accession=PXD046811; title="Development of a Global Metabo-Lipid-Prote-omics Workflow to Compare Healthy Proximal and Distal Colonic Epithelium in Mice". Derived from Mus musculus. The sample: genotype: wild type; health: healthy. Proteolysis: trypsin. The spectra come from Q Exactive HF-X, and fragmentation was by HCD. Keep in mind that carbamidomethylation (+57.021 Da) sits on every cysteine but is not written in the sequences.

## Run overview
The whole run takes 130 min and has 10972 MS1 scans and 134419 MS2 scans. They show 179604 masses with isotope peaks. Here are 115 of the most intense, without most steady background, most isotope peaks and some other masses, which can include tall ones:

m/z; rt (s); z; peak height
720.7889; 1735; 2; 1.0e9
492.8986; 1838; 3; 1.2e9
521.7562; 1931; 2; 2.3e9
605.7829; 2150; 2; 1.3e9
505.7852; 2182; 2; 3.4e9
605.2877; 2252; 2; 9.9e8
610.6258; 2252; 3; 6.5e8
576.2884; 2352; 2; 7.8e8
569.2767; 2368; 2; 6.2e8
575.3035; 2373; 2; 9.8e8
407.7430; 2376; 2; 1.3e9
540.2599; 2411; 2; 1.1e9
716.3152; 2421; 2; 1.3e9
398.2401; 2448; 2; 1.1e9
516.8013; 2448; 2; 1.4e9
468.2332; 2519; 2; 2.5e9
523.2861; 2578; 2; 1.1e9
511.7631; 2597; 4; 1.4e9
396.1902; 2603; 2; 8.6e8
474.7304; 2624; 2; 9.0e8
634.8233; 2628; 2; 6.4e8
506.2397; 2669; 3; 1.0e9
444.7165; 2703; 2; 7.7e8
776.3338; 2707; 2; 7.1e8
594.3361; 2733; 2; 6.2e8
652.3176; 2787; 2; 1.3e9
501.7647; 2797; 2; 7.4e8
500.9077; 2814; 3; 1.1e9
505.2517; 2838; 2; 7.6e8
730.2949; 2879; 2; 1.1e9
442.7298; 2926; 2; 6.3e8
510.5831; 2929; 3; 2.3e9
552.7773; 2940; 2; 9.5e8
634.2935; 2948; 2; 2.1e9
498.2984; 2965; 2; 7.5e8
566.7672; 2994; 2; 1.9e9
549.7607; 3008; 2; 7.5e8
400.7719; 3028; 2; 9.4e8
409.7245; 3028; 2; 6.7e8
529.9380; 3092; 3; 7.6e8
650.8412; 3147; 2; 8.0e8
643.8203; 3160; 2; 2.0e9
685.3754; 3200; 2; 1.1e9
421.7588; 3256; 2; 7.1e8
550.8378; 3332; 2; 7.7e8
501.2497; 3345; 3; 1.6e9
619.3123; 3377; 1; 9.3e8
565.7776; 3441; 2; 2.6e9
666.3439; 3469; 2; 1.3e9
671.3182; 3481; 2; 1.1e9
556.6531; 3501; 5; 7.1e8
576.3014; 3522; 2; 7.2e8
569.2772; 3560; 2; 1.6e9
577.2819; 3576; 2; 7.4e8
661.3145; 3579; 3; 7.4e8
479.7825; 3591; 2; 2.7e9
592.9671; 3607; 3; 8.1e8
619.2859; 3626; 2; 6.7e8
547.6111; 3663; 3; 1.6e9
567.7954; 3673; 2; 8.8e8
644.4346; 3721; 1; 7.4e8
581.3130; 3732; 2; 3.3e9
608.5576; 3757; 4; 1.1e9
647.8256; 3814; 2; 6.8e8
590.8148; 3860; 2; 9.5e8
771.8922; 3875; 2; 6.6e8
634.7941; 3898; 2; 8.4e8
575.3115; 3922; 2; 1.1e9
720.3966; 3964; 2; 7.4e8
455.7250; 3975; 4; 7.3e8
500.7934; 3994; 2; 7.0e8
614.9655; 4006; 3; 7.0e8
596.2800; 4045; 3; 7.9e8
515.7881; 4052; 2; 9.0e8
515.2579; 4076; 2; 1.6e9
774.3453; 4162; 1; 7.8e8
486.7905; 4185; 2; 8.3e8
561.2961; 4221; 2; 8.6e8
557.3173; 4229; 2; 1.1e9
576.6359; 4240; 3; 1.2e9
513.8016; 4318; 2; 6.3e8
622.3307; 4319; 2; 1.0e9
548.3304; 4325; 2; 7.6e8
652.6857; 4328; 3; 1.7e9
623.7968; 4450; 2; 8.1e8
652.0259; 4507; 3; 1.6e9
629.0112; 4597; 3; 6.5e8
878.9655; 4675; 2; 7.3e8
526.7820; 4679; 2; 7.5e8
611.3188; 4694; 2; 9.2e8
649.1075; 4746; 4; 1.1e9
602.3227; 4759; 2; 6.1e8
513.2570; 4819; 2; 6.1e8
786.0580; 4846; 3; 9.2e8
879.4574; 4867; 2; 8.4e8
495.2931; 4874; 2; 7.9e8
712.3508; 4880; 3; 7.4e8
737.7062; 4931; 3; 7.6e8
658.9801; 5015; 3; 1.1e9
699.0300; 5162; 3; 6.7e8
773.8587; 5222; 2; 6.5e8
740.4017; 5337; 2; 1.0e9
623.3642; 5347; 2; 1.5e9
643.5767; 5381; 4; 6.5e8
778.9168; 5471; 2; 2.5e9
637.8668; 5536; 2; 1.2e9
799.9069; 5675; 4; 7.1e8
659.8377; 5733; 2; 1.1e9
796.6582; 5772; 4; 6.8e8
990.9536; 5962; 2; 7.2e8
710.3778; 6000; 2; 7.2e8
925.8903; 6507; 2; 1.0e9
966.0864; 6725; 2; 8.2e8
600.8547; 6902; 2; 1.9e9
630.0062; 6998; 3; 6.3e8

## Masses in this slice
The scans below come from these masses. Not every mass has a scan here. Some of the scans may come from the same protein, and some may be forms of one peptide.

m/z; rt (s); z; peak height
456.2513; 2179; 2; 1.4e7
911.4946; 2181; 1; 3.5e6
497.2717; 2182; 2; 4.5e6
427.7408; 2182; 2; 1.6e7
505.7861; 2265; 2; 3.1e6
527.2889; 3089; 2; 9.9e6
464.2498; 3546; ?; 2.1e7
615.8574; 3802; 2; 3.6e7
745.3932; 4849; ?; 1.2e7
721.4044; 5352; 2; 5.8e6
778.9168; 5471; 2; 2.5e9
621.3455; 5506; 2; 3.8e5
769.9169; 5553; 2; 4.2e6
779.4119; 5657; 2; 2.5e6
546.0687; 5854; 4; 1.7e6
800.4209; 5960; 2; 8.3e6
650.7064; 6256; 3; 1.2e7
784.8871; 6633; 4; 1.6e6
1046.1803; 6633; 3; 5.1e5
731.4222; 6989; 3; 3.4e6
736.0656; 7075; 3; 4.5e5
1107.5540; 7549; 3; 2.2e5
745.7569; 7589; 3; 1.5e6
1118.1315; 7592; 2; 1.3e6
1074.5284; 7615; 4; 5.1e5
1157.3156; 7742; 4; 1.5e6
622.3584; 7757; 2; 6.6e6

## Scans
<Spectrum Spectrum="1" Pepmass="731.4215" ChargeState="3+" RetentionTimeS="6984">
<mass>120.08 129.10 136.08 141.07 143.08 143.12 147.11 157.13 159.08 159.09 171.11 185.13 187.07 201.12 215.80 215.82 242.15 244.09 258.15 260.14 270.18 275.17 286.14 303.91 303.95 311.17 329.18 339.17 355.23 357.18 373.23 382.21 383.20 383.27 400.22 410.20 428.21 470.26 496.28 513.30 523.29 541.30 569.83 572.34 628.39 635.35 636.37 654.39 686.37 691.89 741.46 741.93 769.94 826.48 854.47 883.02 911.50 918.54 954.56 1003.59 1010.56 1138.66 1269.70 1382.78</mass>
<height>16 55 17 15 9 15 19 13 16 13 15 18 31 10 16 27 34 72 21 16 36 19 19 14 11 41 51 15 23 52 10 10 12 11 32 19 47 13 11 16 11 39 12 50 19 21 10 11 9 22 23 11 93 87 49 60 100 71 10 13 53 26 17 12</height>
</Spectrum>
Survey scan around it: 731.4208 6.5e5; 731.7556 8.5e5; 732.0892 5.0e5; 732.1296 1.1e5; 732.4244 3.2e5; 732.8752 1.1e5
Fragment matches:
147.11: y1
275.17: y2
572.34: y5
854.47: y8
911.50: y9
1010.56: y10
1138.66: y11
569.83: y11^2
1269.70: y12
635.35: y12^2
1382.78: y13
691.89: y13^2
769.94: y15^2
826.48: y16^2
883.02: y17^2
918.54: y18^2
1003.59: y20^2
187.07: b2
244.09: b3
357.18: b4
428.21: b5
541.30: b6
654.39: b7
129.10: y1-18
258.15: y2-17
339.17: b4-18
410.20: b5-18
523.29: b6-18
636.37: b7-18
159.08: a2
329.18: a4
400.22: a5
513.30: a6
143.12: GL-28 internal
157.13: LA-28 internal
171.11: GL internal
185.13: LA internal
201.12: SL internal
242.15: LQ internal
260.14: MK internal
270.18: LGV internal
286.14: DGL internal
355.23: GLAI internal
373.23: LMK internal
383.27: ILGV internal
Best match: ADGLAILGVLMKVGPANPSLQK
Confidence in the match: 0.99
Source protein: Carbonic anhydrase 1 (Ca1, P13634)

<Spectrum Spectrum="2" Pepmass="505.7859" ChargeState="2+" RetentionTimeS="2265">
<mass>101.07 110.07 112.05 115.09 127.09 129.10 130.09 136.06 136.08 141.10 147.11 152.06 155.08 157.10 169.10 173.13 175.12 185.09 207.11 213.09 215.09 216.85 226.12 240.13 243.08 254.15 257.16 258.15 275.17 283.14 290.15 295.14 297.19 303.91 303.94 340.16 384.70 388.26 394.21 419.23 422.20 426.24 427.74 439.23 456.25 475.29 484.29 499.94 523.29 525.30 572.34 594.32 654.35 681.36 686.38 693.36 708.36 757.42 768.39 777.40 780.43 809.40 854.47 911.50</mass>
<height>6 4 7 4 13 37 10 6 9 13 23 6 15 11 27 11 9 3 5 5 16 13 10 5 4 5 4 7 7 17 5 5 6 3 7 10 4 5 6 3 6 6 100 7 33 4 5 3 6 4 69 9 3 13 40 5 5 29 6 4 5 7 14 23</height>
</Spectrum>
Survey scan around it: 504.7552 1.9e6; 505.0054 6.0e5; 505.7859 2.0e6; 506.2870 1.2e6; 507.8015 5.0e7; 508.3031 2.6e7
Compared with scan 1, the neutral mass is about 1181.69 Da lighter. Shared peaks include that scan's y1, y2, y5, y8 and y9.
Fragment matches:
147.11: y1
275.17: y2
388.26: y3
475.29: y4
572.34: y5
686.38: y6
757.42: y7
854.47: y8
427.74: y8^2
911.50: y9
456.25: y9^2
157.10: b2
254.15: b3
439.23: b5
130.09: y1-17
257.16: y2-18
258.15: y2-17
419.23: y8-17^2
422.20: b5-17
129.10: a2
127.09: GP-28 internal
141.10: PA-28 internal
155.08: GP internal
169.10: PA internal
185.09: PS internal
226.12: GPA internal
283.14: PAN internal
340.16: GPAN internal
426.24: PSLQ internal
101.07: imm. Q
Best match: VGPANPSLQK
Confidence in the match: 0.99
Source protein: Carbonic anhydrase 1 (Ca1, P13634)

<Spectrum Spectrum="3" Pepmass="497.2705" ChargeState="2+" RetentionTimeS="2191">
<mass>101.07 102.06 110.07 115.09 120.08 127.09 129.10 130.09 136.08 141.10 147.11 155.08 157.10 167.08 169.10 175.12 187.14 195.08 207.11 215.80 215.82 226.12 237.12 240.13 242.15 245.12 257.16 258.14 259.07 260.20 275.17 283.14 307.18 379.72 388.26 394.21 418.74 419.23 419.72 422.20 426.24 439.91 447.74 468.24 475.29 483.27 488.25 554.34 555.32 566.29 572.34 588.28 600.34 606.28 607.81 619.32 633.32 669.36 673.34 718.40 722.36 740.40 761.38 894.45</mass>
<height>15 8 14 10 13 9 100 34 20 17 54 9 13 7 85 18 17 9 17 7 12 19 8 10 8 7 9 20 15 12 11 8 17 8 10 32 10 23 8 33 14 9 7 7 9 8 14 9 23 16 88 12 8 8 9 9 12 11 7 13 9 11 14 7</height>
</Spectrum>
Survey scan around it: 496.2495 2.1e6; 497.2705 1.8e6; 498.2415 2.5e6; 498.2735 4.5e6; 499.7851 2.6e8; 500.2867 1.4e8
Relative to scan 2, this peptide measures about 17.03 Da lighter. Recurring here: scan 2's b2, y1, y2, y3, y4 and y5. Moved by the same mass, divided by the ion's charge: that scan's b5 to 422.20, y6 to 669.36, y8^2 to 419.23, y9^2 to 447.74.
Fragment matches:
147.11: y1
275.17: y2
388.26: y3
475.29: y4
572.34: y5
669.36: y6
419.23: y8^2
447.74: y9^2
157.10: b2
422.20: b5
606.28: b7
130.09: y1-17
257.16: y2-18
258.14: y2-17
555.32: y5-17
307.18: b4-18
588.28: b7-18
129.10: a2
394.21: a5
127.09: GP-28 internal
141.10: PA-28 internal
155.08: GP internal
167.08: N[-17.0265]P-28 internal
169.10: PA internal
195.08: N[-17.0265]P internal
226.12: GPA internal
242.15: LQ internal
426.24: PSLQ internal
101.07: imm. Q
Best match: VGPAN[-17.0265]PSLQK
Confidence in the match: 0.75
Alternative assignments: none of these, 0.25
Source protein: Carbonic anhydrase 1 (Ca1, P13634), if the peptide is right

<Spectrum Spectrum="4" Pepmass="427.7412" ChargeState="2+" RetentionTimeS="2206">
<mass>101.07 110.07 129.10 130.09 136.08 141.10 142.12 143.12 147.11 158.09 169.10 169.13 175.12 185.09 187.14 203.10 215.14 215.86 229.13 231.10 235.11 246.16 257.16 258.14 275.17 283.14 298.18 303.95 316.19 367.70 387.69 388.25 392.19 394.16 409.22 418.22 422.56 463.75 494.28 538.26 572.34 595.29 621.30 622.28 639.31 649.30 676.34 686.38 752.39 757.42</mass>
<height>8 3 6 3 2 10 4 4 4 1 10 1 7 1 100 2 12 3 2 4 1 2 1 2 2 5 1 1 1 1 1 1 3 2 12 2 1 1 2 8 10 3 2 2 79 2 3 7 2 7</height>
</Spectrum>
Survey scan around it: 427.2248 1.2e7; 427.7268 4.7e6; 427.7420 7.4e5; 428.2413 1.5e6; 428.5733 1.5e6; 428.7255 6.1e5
Relative to scan 2, this peptide measures about 156.09 Da lighter. Recurring here: scan 2's y1, y2, y3, y5, y6 and y7. Moved by the same mass: scan 2's b5 to 283.14 (b3 here).
Fragment matches:
147.11: y1
275.17: y2
388.25: y3
572.34: y5
686.38: y6
757.42: y7
169.10: b2
283.14: b3
129.10: y1-18
130.09: y1-17
257.16: y2-18
258.14: y2-17
141.10: a2
101.07: imm. Q
Best match: PANPSLQK
Confidence in the match: 0.99
Source protein: Carbonic anhydrase 1 (Ca1, P13634)

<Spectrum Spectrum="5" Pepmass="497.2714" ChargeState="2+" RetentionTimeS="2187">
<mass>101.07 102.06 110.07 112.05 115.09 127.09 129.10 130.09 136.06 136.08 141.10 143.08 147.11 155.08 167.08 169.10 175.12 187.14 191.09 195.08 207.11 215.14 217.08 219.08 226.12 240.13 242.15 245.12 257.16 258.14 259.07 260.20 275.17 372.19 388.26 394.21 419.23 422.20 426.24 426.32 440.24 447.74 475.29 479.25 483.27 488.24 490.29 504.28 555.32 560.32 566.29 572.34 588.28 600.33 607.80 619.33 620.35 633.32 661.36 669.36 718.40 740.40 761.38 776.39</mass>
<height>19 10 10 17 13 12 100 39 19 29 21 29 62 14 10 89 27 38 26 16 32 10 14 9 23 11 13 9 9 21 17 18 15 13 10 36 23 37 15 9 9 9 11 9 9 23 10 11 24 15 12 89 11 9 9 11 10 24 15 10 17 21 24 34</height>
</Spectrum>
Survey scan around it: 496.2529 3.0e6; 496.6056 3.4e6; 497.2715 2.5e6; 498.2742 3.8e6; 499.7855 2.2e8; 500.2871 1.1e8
Against scan 2, the neutral mass is about 17.03 Da lighter. Shared peaks include that scan's y1, y2, y3, y4 and y5. Moved by the same mass, divided by the ion's charge: scan 2's b5 to 422.20, y6 to 669.36, y8^2 to 419.23, y9^2 to 447.74.
Fragment matches:
147.11: y1
275.17: y2
388.26: y3
475.29: y4
572.34: y5
669.36: y6
419.23: y8^2
447.74: y9^2
422.20: b5
130.09: y1-17
257.16: y2-18
258.14: y2-17
555.32: y5-17
588.28: b7-18
129.10: a2
394.21: a5
226.12: GPA internal
426.24: PSLQ internal
101.07: imm. Q
Best match: VGPAN[-17.0265]PSLQK
Confidence in the match: 0.75
Alternative assignments: none of these, 0.25
Source protein: Carbonic anhydrase 1 (Ca1, P13634), if the peptide is right

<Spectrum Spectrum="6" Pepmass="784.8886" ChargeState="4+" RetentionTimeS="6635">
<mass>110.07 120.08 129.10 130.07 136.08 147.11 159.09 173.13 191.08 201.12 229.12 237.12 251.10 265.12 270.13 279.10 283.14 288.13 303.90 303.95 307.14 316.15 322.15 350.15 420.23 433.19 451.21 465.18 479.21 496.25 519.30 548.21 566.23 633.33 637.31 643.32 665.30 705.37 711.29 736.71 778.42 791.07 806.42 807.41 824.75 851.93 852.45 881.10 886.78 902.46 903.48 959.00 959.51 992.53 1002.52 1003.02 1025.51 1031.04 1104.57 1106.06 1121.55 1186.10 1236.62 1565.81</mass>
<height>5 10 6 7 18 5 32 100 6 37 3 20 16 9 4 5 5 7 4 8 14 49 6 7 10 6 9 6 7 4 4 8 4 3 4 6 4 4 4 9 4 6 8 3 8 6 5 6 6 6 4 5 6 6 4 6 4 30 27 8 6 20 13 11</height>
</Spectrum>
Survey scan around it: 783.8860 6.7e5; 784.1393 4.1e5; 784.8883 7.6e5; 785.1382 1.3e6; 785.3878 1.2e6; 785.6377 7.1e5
Fragment matches:
147.11: y1
307.14: y2
420.23: y3
519.30: y4
705.37: y5
806.42: y6
992.53: y8
1121.55: y9
1565.81: y13
851.93: y14^2
902.46: y15^2
959.00: y16^2
1002.52: y17^2
1031.04: y18^2
1104.57: y19^2
736.71: y19^3
1186.10: y20^2
791.07: y20^3
1236.62: y21^2
824.75: y21^3
886.78: y22^3
201.12: b2
316.15: b3
479.21: b4
665.30: b5
129.10: y1-18
173.13: a2
229.12: LD internal
237.12: TY-28 internal
251.10: DY-28 internal
265.12: TY internal
270.13: WT-18 internal
279.10: DY internal
288.13: WT internal
322.15: YW-28 internal
350.15: YW internal
465.18: DYW internal
566.23: DYWT internal
110.07: imm. H
120.08: imm. F
136.08: imm. Y
159.09: imm. W
1003.02: y17^2+i
Best match: SLDYWTYFGSLTHPPLHESVTWVICK
Confidence in the match: 0.99
Source protein: Carbonic anhydrase 1 (Ca1, P13634)

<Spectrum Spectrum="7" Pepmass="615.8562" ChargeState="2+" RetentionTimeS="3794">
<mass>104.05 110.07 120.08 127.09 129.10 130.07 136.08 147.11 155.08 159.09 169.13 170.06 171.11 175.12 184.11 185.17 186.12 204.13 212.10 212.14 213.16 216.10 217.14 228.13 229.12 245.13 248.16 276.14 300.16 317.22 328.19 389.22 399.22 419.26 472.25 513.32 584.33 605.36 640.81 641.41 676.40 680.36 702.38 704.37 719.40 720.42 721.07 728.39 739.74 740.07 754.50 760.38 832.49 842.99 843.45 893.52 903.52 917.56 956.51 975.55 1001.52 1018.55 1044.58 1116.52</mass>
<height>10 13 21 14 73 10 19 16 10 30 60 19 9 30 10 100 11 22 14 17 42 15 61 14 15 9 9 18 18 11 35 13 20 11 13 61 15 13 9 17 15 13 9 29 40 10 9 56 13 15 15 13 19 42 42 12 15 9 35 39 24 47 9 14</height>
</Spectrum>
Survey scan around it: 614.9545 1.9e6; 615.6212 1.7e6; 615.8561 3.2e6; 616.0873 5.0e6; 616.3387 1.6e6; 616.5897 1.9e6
Fragment matches:
147.11: y1
248.16: y2
419.26: y3
605.36: y5
719.40: y6
832.49: y7
903.52: y8
1018.55: y9
213.16: b2
328.19: b3
399.22: b4
129.10: y1-18
702.38: y6-17
185.17: a2
300.16: LDA internal
472.25: NSVK[+43.0058] internal
Best match: VLDALNSVK[+43.0058]TK
Confidence in the match: 0.90
Source protein: Carbonic anhydrase 1 (Ca1, P13634)

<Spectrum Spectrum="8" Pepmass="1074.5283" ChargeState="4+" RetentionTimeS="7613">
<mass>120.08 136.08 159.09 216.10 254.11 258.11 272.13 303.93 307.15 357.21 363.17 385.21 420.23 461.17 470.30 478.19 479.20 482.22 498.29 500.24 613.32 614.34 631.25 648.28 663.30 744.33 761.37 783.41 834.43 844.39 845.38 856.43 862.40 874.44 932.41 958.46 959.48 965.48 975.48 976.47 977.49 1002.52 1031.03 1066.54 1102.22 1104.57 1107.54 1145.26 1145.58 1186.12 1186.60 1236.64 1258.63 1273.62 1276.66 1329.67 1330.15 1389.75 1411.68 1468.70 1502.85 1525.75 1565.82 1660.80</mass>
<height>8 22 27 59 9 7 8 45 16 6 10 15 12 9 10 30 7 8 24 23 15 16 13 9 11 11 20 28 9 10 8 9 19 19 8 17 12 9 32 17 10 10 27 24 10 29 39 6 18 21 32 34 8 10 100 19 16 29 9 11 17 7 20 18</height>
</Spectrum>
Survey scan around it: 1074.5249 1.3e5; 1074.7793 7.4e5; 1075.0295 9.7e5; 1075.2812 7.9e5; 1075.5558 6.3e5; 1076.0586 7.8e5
Relative to scan 6, this peptide measures about 1158.56 Da heavier. Shared peaks include that scan's y2, y3, y13, y17^2, y18^2, y19^2, y20^2 and y21^2.
Fragment matches:
307.15: y2
420.23: y3
1258.63: y10
1565.82: y13
783.41: y13^2
1002.52: y17^2
1031.03: y18^2
1104.57: y19^2
1186.12: y20^2
1236.64: y21^2
1329.67: y22^2
1468.70: y24^2
1660.80: y28^2
1107.54: y28^3
216.10: b2
363.17: b3
478.19: b4
862.40: b8
975.48: b9
461.17: b4-17
844.39: b8-18
845.38: b8-17
958.46: b9-17
254.11: PSS-18 internal
272.13: PSS internal
385.21: PSSL internal
498.29: PSSLL internal
500.24: PSSLD internal
663.30: PSSLDY internal
120.08: imm. F
136.08: imm. Y
159.09: imm. W
Best match: TNFDPSSLLPSSLDYWTYFGSLTHPPLHESVTWVICK
Confidence in the match: 0.90
Source protein: Carbonic anhydrase 1 (Ca1, P13634)

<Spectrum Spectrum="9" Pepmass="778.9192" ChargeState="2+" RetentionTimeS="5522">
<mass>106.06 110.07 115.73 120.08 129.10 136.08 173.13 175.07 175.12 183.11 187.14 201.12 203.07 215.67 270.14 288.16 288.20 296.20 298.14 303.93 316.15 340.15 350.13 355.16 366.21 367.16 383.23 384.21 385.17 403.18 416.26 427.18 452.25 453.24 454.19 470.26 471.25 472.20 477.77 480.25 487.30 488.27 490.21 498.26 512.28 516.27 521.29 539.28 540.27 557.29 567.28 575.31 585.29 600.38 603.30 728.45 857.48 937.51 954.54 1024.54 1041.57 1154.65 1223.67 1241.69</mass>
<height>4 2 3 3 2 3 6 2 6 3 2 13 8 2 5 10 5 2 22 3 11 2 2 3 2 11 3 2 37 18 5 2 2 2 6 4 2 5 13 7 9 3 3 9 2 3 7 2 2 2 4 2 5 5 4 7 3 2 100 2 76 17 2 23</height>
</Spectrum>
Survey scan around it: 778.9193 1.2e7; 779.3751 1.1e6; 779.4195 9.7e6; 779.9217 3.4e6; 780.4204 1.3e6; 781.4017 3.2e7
Fragment matches:
175.12: y1
288.20: y2
416.26: y3
487.30: y4
600.38: y5
728.45: y6
857.48: y7
954.54: y8
477.77: y8^2
1041.57: y9
521.29: y9^2
1154.65: y10
1241.69: y11
203.07: b2
316.15: b3
403.18: b4
516.27: b5
603.30: b6
937.51: y8-17
1024.54: y9-17
512.28: y9-18^2
1223.67: y11-18
298.14: b3-18
385.17: b4-18
498.26: b5-18
585.29: b6-18
175.07: a2
288.16: a3
488.27: a5
575.31: a6
173.13: SI-28 internal
183.11: SI-18 internal
201.12: SI internal
355.16: PEQ internal
539.28: PEQLA internal
Best match: DSISLSPEQLAQLR
Confidence in the match: 0.99
Source protein: Carbonic anhydrase 1 (Ca1, P13634)

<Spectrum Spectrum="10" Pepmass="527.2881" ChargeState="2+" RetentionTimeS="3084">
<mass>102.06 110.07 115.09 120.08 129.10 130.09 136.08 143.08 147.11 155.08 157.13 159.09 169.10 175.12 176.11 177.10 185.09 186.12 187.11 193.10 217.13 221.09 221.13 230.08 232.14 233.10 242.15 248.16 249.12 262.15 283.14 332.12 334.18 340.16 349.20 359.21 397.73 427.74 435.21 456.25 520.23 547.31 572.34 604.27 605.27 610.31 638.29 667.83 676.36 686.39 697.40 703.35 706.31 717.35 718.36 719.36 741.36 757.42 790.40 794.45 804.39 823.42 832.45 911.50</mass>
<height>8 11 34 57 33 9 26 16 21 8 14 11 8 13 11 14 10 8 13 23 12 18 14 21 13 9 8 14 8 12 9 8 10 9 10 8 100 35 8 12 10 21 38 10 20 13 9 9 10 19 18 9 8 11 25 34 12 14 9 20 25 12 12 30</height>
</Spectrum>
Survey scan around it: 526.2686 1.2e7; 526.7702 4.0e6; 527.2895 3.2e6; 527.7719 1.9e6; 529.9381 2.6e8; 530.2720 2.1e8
Compared with scan 2, the neutral mass is about 43.00 Da heavier. The peaks in common include scan 2's y1, y5, y6, y7, y8^2, y9 and y9^2.
Fragment matches:
147.11: y1
572.34: y5
686.39: y6
757.42: y7
427.74: y8^2
911.50: y9
456.25: y9^2
143.08: b1
129.10: y1-18
130.09: y1-17
115.09: a1
283.14: PAN internal
340.16: GPAN internal
Best match: [+43.0058]-VGPANPSLQK
Confidence in the match: 0.85
Alternative assignments: none of these, 0.15
Source protein: Carbonic anhydrase 1 (Ca1, P13634)

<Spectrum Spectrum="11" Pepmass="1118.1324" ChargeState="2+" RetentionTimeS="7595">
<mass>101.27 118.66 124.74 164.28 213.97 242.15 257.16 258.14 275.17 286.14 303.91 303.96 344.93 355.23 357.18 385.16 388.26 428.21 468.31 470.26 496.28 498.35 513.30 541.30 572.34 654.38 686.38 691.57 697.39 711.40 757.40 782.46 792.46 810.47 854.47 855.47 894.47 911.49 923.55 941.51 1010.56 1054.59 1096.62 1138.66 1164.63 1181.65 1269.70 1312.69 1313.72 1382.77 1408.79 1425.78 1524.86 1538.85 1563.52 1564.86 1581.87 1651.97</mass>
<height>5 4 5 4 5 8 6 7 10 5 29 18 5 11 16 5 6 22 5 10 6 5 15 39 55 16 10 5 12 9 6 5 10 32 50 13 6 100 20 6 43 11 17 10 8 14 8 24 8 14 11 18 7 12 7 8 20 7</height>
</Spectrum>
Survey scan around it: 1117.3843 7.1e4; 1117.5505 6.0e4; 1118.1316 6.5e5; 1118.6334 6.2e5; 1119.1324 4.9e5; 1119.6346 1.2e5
Relative to scan 1, the neutral mass is about 43.01 Da heavier. Recurring here: that scan's b5, b6, b7, y2, y5, y8, y9 and y10. Moved by the same mass: that scan's y11 to 1181.65, y12 to 1312.69, y13 to 1425.78.
Fragment matches:
275.17: y2
388.26: y3
572.34: y5
686.38: y6
854.47: y8
911.49: y9
1010.56: y10
1181.65: y11
1312.69: y12
1425.78: y13
1524.86: y14
1581.87: y15
357.18: b4
428.21: b5
541.30: b6
654.38: b7
711.40: b8
810.47: b9
923.55: b10
1054.59: b11
257.16: y2-18
258.14: y2-17
894.47: y9-17
1164.63: y11-17
1564.86: y15-17
792.46: b9-18
513.30: a6
242.15: LQ internal
286.14: DGL internal
355.23: GLAI internal
Best match: ADGLAILGVLMK[+43.0058]VGPANPSLQK
Confidence in the match: 0.90
Source protein: Carbonic anhydrase 1 (Ca1, P13634)

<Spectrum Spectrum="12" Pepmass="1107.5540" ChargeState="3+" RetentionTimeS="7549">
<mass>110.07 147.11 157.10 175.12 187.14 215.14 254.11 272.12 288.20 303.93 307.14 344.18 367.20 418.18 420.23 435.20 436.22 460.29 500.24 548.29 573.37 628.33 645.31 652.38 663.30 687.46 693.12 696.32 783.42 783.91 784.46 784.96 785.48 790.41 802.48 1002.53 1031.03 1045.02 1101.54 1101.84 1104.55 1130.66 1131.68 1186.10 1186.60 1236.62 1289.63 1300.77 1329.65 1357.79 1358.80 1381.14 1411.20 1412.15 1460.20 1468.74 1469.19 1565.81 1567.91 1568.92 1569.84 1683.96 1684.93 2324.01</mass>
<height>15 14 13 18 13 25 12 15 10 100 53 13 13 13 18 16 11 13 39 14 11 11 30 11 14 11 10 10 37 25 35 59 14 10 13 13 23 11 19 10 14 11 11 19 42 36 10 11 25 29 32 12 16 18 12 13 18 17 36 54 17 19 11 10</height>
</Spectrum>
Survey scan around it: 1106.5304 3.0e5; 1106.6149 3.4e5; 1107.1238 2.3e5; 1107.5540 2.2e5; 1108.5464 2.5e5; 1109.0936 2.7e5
Against scan 6, this peptide measures about 184.11 Da heavier. Recurring here: that scan's y2, y3, y13, y17^2, y18^2, y19^2, y20^2 and y21^2.
Fragment matches:
147.11: y1
307.14: y2
420.23: y3
1468.74: y12
1565.81: y13
783.42: y13^2
1002.53: y17^2
1031.03: y18^2
1104.55: y19^2
1186.10: y20^2
1236.62: y21^2
1329.65: y22^2
1411.20: y23^2
272.12: b3
500.24: b5
663.30: b6
1460.20: y24-17^2
254.11: b3-18
367.20: b4-18
157.10: a2
1101.54: p-18^3
110.07: imm. H
1186.60: y20^2+i
Best match: PSSLDYWTYFGSLTHPPLHESVTWVICK
Confidence in the match: 0.90
Source protein: Carbonic anhydrase 1 (Ca1, P13634)

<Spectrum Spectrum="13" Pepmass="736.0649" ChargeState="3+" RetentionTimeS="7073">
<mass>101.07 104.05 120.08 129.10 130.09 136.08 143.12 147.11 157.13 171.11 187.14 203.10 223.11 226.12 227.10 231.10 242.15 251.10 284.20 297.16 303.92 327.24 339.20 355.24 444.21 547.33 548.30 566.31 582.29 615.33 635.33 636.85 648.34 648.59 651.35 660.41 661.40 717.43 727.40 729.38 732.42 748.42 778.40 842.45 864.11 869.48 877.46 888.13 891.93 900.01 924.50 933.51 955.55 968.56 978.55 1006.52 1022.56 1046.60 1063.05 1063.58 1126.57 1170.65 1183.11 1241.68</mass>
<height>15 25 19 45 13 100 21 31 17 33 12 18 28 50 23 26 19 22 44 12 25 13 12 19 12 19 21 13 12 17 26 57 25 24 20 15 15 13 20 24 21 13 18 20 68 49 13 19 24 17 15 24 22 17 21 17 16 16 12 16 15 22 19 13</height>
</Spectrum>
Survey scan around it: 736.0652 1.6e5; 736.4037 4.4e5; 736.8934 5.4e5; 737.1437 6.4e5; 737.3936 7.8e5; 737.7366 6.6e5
Fragment matches:
147.11: y1
547.33: y5
660.41: y6
978.55: y20^2
251.10: b2
129.10: y1-18
130.09: y1-17
223.11: a2
104.05: imm. M
136.08: imm. Y
Best match: YSSASEAISKAD[-18.0106]GLAILGVLMK
Confidence in the match: 0.10
Alternative assignments: YSSASEAIS[-18.0106]KADGLAILGVLMK, 0.05; YSS[-18.0106]ASEAISKADGLAILGVLMK, 0.05; YSSAS[-18.0106]EAISKADGLAILGVLMK, 0.05; none of these, 0.75
Source protein: Carbonic anhydrase 1 (Ca1, P13634), if the peptide is right

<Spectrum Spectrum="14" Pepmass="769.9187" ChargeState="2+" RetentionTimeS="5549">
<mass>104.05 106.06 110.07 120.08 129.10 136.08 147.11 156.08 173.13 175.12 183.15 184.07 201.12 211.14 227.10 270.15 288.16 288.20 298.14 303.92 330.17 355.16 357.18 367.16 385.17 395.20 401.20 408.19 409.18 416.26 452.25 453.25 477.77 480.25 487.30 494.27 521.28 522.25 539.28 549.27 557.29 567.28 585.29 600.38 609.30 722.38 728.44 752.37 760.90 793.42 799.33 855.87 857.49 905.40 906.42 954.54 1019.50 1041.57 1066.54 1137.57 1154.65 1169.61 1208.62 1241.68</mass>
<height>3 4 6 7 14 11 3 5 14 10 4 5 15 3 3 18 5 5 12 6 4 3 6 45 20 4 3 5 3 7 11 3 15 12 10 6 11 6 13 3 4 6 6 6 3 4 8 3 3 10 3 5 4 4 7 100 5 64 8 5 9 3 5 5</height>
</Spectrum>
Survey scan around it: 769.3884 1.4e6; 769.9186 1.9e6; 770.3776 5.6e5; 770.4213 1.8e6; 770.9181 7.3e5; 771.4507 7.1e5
Compared with scan 9, this peptide measures about 18.00 Da lighter. Shared peaks include that scan's y5, y6, y7, y8, y8^2, y9, y10 and y11. Moved by the same mass: that scan's b4 to 385.17, b6 to 585.29.
Fragment matches:
175.12: y1
288.20: y2
416.26: y3
487.30: y4
600.38: y5
728.44: y6
857.49: y7
954.54: y8
477.77: y8^2
1041.57: y9
1154.65: y10
1241.68: y11
298.14: b3
385.17: b4
585.29: b6
367.16: b4-18
480.25: b5-18
567.28: b6-18
270.15: a3
357.18: a4
557.29: a6
173.13: SI-28 internal
201.12: SI internal
227.10: PE internal
288.16: SIS internal
355.16: PEQ internal
539.28: PEQLA internal
Best match: D[-18.0106]SISLSPEQLAQLR
Confidence in the match: 0.55
Alternative assignments: DS[-18.0106]ISLSPEQLAQLR, 0.30; none of these, 0.15
Source protein: Carbonic anhydrase 1 (Ca1, P13634)

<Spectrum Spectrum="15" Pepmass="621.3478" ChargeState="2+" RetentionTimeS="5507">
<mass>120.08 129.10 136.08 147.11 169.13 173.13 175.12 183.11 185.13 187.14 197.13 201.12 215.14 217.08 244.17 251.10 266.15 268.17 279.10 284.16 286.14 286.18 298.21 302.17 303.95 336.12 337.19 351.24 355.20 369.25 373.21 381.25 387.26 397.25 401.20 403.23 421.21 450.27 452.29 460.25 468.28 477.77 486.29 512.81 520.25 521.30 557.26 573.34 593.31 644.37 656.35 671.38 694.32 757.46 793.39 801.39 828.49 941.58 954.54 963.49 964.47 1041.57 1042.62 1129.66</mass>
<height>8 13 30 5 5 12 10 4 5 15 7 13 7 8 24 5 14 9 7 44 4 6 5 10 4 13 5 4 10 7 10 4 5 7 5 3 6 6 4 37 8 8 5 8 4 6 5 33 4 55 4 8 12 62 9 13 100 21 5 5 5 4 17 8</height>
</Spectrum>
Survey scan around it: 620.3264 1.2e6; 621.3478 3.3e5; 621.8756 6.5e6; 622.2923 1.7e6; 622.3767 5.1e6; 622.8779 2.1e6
Fragment matches: none made
Best match: unidentified

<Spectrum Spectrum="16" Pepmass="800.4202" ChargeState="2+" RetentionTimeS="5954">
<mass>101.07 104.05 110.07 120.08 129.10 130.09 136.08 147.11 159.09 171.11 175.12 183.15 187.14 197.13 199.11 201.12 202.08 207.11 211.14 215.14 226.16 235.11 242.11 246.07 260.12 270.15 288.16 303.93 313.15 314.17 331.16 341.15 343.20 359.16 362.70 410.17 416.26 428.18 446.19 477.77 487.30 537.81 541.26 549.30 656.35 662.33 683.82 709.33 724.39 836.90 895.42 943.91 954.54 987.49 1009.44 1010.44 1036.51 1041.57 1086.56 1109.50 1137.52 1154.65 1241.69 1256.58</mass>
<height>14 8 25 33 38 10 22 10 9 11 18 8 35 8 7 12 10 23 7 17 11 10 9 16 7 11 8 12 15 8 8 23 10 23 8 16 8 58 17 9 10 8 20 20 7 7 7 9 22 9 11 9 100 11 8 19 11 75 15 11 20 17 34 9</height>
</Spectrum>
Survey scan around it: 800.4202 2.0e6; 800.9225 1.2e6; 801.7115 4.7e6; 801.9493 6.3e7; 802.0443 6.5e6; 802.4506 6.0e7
Compared with scan 9, the neutral mass is about 43.00 Da heavier. Shared peaks include scan 9's y1, y3, y4, y8, y8^2, y9, y10 and y11. Shifted by that mass: that scan's b2 to 246.07, b3 to 359.16, b4 to 446.19.
Fragment matches:
175.12: y1
416.26: y3
487.30: y4
954.54: y8
477.77: y8^2
1041.57: y9
1154.65: y10
1241.69: y11
246.07: b2
359.16: b3
446.19: b4
341.15: b3-18
428.18: b4-18
541.26: b5-18
331.16: a3
201.12: SI internal
270.15: SIS-18 internal
288.16: SIS internal
101.07: imm. Q
Best match: [+43.0058]-DSISLSPEQLAQLR
Confidence in the match: 0.80
Alternative assignments: none of these, 0.20
Source protein: Carbonic anhydrase 1 (Ca1, P13634), if the peptide is right

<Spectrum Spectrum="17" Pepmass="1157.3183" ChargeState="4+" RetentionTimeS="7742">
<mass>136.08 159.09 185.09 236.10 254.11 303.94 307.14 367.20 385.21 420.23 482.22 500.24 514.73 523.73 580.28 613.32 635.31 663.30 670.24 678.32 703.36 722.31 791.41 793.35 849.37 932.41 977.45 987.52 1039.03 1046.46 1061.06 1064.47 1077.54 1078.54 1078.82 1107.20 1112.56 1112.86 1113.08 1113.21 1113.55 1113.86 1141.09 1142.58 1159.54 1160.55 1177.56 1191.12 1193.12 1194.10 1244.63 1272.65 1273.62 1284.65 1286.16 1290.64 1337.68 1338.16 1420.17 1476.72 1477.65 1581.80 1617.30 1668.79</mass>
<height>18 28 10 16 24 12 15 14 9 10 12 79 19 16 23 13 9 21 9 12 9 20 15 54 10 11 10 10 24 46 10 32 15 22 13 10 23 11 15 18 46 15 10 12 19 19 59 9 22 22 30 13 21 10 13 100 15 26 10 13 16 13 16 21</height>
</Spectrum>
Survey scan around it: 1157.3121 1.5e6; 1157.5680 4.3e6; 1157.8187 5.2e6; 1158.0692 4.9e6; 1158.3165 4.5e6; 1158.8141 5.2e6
Fragment matches:
307.14: y2
420.23: y3
1581.80: y13
791.41: y13^2
1039.03: y18^2
1112.56: y19^2
1194.10: y20^2
1244.63: y21^2
1337.68: y22^2
1476.72: y24^2
1668.79: y28^2
678.32: b6
793.35: b7
977.45: b9
1064.47: b10
1177.56: b11
1290.64: b12
1046.46: b10-18
1159.54: b11-18
1160.55: b11-17
1272.65: b12-18
1273.62: b12-17
185.09: PS internal
385.21: PSSL internal
500.24: PSSLD internal
663.30: PSSLDY internal
722.31: PFTNFD internal
136.08: imm. Y
159.09: imm. W
Best match: APFTNFDPSSLLPSSLDYWTYFGSLTHP[+15.9949]PLHESVTWVICK
Confidence in the match: 0.20
Alternative assignments: APFTNFDPSSLLPSSLDYWTYFGSLTHPP[+15.9949]LHESVTWVICK, 0.20; none of these, 0.60
Source protein: Carbonic anhydrase 1 (Ca1, P13634), if the peptide is right

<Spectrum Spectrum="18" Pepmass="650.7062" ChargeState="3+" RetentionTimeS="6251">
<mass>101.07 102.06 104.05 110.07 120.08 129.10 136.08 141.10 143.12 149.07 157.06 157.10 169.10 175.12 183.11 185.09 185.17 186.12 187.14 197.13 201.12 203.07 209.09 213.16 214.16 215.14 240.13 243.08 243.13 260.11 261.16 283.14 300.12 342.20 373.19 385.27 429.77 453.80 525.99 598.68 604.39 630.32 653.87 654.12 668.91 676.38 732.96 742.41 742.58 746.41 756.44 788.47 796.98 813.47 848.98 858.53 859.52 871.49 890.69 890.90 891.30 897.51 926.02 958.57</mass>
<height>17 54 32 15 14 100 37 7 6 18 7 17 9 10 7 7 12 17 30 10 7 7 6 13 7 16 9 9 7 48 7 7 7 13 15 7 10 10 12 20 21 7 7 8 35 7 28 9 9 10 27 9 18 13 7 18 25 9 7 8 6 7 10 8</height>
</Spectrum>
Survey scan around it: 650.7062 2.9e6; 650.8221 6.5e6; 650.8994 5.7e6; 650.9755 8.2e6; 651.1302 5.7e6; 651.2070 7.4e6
Compared with scan 2, this peptide measures about 939.54 Da heavier. Shared peaks include scan 2's b2. Moved by the same mass, divided by the ion's charge: that scan's y8^2 to 897.51 (y17^2 here), y9^2 to 926.02 (y18^2 here).
Fragment matches:
746.41: y7
756.44: y14^2
813.47: y15^2
848.98: y16^2
897.51: y17^2
598.68: y17^3
926.02: y18^2
157.10: b2
129.10: a2
283.14: PAN internal
101.07: imm. Q
Best match: VGPANPSLQKVLDALNSVK
Confidence in the match: 0.90
Source protein: Carbonic anhydrase 1 (Ca1, P13634)

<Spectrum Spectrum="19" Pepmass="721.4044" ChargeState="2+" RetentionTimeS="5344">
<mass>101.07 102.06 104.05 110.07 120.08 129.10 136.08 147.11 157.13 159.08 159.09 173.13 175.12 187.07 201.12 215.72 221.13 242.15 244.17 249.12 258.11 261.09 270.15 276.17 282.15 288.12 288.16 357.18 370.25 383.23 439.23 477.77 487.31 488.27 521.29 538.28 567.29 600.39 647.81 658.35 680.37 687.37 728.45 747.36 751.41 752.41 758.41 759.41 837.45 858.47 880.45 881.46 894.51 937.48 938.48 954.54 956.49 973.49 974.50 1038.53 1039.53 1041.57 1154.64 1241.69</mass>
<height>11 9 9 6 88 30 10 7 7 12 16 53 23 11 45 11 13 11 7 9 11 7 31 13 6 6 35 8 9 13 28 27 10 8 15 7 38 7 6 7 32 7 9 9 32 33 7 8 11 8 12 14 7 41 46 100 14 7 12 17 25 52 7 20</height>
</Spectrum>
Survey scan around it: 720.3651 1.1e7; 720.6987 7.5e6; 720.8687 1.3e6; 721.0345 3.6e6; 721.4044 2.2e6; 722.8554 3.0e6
Against scan 9, the neutral mass is about 115.03 Da lighter. Recurring here: that scan's y5, y6, y8, y8^2, y9, y9^2, y10 and y11. Moved by the same mass: that scan's b3 to 201.12 (b2 here), b4 to 288.16 (b3 here), b6 to 488.27 (b5 here).
Fragment matches:
175.12: y1
487.31: y4
600.39: y5
728.45: y6
954.54: y8
477.77: y8^2
1041.57: y9
521.29: y9^2
1154.64: y10
1241.69: y11
201.12: b2
288.16: b3
488.27: b5
270.15: b3-18
383.23: b4-18
938.48: b9-17
173.13: a2
242.15: QL internal
258.11: EQ internal
101.07: imm. Q
102.06: imm. E
Best match: SISLSPEQLAQLR
Confidence in the match: 0.99
Source protein: Carbonic anhydrase 1 (Ca1, P13634)

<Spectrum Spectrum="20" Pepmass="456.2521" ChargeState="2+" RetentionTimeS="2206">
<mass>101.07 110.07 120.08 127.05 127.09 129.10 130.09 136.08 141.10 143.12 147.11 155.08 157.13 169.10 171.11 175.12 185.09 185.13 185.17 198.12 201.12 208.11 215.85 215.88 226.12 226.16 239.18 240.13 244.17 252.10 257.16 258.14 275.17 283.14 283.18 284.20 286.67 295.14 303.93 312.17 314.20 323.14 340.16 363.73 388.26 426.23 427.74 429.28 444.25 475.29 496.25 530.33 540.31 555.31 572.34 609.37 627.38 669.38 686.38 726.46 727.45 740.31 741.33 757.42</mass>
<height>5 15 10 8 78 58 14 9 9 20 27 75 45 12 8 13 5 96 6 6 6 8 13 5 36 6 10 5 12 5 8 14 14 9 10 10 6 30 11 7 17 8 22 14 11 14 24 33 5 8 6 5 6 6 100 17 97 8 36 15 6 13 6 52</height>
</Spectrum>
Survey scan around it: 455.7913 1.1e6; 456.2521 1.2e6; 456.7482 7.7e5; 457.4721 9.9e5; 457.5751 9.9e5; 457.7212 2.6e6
Relative to scan 4, the neutral mass is about 57.02 Da heavier. The peaks in common include that scan's y1, y2, y3, y5, y6 and y7. Shifted by that mass: scan 4's b2 to 226.12 (b3 here), b3 to 340.16 (b4 here).
Fragment matches:
147.11: y1
275.17: y2
388.26: y3
475.29: y4
572.34: y5
286.67: y5^2
686.38: y6
757.42: y7
427.74: y8^2
155.08: b2
226.12: b3
340.16: b4
129.10: y1-18
130.09: y1-17
257.16: y2-18
258.14: y2-17
555.31: y5-17
208.11: b3-18
323.14: b4-17
127.09: a2
198.12: a3
312.17: a4
141.10: PA-28 internal
169.10: PA internal
185.09: PS internal
201.12: SL internal
283.14: PAN internal
426.23: PSLQ internal
101.07: imm. Q
Best match: GPANPSLQK
Confidence in the match: 0.99
Source protein: Carbonic anhydrase 1 (Ca1, P13634)

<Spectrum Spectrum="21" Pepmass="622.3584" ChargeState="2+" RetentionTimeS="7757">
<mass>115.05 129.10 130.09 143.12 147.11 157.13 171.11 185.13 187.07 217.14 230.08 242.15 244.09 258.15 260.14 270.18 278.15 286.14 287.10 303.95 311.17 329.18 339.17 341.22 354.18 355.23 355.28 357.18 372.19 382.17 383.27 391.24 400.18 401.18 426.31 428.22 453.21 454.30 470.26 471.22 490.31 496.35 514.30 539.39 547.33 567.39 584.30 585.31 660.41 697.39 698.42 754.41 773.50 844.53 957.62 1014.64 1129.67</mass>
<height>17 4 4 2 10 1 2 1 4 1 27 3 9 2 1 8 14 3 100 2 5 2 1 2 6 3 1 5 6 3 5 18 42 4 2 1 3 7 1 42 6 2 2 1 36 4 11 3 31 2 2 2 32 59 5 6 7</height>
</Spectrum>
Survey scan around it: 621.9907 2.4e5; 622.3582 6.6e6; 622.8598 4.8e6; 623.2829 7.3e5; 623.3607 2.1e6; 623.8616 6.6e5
Fragment matches:
147.11: y1
278.15: y2
391.24: y3
490.31: y4
547.33: y5
660.41: y6
773.50: y7
844.53: y8
957.62: y9
1014.64: y10
1129.67: y11
115.05: b1
230.08: b2
287.10: b3
400.18: b4
471.22: b5
584.30: b6
697.39: b7
754.41: b8
129.10: y1-18
130.09: y1-17
260.14: y2-18
382.17: b4-18
453.21: b5-18
372.19: a4
143.12: GL-28 internal
157.13: LA-28 internal
171.11: GL internal
185.13: LA internal
242.15: GLA internal
270.18: LGV internal
286.14: DGL internal
357.18: DGLA internal
383.27: ILGV internal
Best match: [+43.0058]-ADGLAILGVLMK
Confidence in the match: 0.90
Source protein: Carbonic anhydrase 1 (Ca1, P13634)

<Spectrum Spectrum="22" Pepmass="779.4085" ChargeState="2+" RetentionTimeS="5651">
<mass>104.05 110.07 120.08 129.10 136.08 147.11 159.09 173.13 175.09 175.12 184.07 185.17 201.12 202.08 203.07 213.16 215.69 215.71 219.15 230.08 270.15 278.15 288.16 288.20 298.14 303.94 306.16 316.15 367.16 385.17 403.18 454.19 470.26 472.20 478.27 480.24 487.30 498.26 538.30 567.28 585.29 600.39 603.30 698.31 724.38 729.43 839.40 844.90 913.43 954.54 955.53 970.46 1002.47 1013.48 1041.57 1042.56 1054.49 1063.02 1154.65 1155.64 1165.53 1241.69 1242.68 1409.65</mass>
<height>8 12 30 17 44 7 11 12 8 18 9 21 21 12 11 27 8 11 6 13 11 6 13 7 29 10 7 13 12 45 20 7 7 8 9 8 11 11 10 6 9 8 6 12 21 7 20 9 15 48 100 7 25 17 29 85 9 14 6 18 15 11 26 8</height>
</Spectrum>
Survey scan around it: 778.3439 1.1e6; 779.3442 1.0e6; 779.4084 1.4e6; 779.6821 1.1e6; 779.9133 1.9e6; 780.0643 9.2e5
Against scan 9, this peptide measures about 0.98 Da heavier. The peaks in common include scan 9's b2, b3, b4, b6, y1, y2, y4 and y5. Moved by the same mass, divided by the ion's charge: that scan's y6 to 729.43, y8 to 955.53, y8^2 to 478.27, y9 to 1042.56, y10 to 1155.64.
Fragment matches:
175.12: y1
288.20: y2
487.30: y4
600.39: y5
729.43: y6
955.53: y8
478.27: y8^2
1042.56: y9
1155.64: y10
1242.68: y11
203.07: b2
316.15: b3
403.18: b4
603.30: b6
298.14: b3-18
385.17: b4-18
498.26: b5-18
585.29: b6-18
1054.49: b10-17
288.16: a3
173.13: SI-28 internal
201.12: SI internal
Best match: DSISLSPEQ[+0.9840]LAQLR
Confidence in the match: 0.98
Source protein: Carbonic anhydrase 1 (Ca1, P13634)

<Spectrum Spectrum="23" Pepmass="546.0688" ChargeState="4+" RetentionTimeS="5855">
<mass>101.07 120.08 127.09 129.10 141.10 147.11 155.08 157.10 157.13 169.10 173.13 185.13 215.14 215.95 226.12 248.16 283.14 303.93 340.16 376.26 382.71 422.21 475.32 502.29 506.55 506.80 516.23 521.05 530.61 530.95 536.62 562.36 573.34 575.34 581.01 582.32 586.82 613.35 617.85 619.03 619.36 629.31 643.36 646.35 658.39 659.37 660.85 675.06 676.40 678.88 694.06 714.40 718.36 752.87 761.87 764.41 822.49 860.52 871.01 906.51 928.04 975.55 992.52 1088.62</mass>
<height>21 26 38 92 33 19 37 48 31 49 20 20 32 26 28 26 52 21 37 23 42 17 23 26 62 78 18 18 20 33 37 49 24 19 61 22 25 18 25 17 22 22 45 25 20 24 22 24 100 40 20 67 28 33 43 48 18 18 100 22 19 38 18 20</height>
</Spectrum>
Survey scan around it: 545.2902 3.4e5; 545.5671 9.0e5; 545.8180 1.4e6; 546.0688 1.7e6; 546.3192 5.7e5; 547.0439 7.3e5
Fragment matches:
147.11: y1
248.16: y2
376.26: y3
475.32: y4
562.36: y5
676.40: y6
860.52: y8
975.55: y9
1088.62: y10
658.39: y12^2
822.49: y15^2
871.01: y16^2
581.01: y16^3
928.04: y17^2
619.03: y17^3
675.06: y19^3
506.55: y19^4
694.06: y20^3
157.10: b2
659.37: y6-17
422.21: b5-17
129.10: a2
226.12: GPA internal
283.14: PAN internal
340.16: GPAN internal
101.07: imm. Q
506.80: y19^4+i
619.36: y17^3+i
Best match: VGPANPSLQKVLDALNSVKTK as its M+2 isotope
Confidence in the match: 0.99
Source protein: Carbonic anhydrase 1 (Ca1, P13634)

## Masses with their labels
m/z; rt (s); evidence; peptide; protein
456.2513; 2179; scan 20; GPANPSLQK; Ca1
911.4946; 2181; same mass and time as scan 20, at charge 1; GPANPSLQK; Ca1
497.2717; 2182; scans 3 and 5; VGPAN[-17.0265]PSLQK (uncertain); Ca1, if the peptide is right
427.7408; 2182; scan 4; PANPSLQK; Ca1
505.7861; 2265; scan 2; VGPANPSLQK; Ca1
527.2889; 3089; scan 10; [+43.0058]-VGPANPSLQK; Ca1
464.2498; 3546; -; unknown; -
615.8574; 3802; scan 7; VLDALNSVK[+43.0058]TK; Ca1
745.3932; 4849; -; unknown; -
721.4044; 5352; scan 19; SISLSPEQLAQLR; Ca1
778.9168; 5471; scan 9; DSISLSPEQLAQLR; Ca1
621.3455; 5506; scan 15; unknown; -
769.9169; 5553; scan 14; D[-18.0106]SISLSPEQLAQLR (site uncertain); Ca1
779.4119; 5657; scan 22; DSISLSPEQ[+0.9840]LAQLR; Ca1
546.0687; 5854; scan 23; VGPANPSLQKVLDALNSVKTK as its M+2 isotope; Ca1
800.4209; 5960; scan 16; [+43.0058]-DSISLSPEQLAQLR (uncertain); Ca1, if the peptide is right
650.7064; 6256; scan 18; VGPANPSLQKVLDALNSVK; Ca1
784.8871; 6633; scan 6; SLDYWTYFGSLTHPPLHESVTWVICK; Ca1
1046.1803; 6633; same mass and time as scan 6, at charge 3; SLDYWTYFGSLTHPPLHESVTWVICK; Ca1
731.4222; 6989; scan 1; ADGLAILGVLMKVGPANPSLQK; Ca1
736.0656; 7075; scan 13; YSSASEAISKAD[-18.0106]GLAILGVLMK (only a guess); Ca1, if the peptide is right
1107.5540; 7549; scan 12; PSSLDYWTYFGSLTHPPLHESVTWVICK; Ca1
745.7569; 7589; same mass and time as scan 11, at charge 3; ADGLAILGVLMK[+43.0058]VGPANPSLQK; Ca1
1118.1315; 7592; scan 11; ADGLAILGVLMK[+43.0058]VGPANPSLQK; Ca1
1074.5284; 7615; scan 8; TNFDPSSLLPSSLDYWTYFGSLTHPPLHESVTWVICK; Ca1
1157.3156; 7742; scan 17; APFTNFDPSSLLPSSLDYWTYFGSLTHP[+15.9949]PLHESVTWVICK (only a guess); Ca1, if the peptide is right
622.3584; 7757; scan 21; [+43.0058]-ADGLAILGVLMK; Ca1

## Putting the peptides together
- Scans 1, 2, 4, 6, 7, 8, 9, 10, 11, 12, 14, 18, 19, 20, 21, 22 and 23: 13 peptides of Carbonic anhydrase 1 (Ca1, P13634). These scans cover residues 139-171 and 178-228 of its 261 residues. Scans 3, 5, 13, 16 and 17 may belong here too.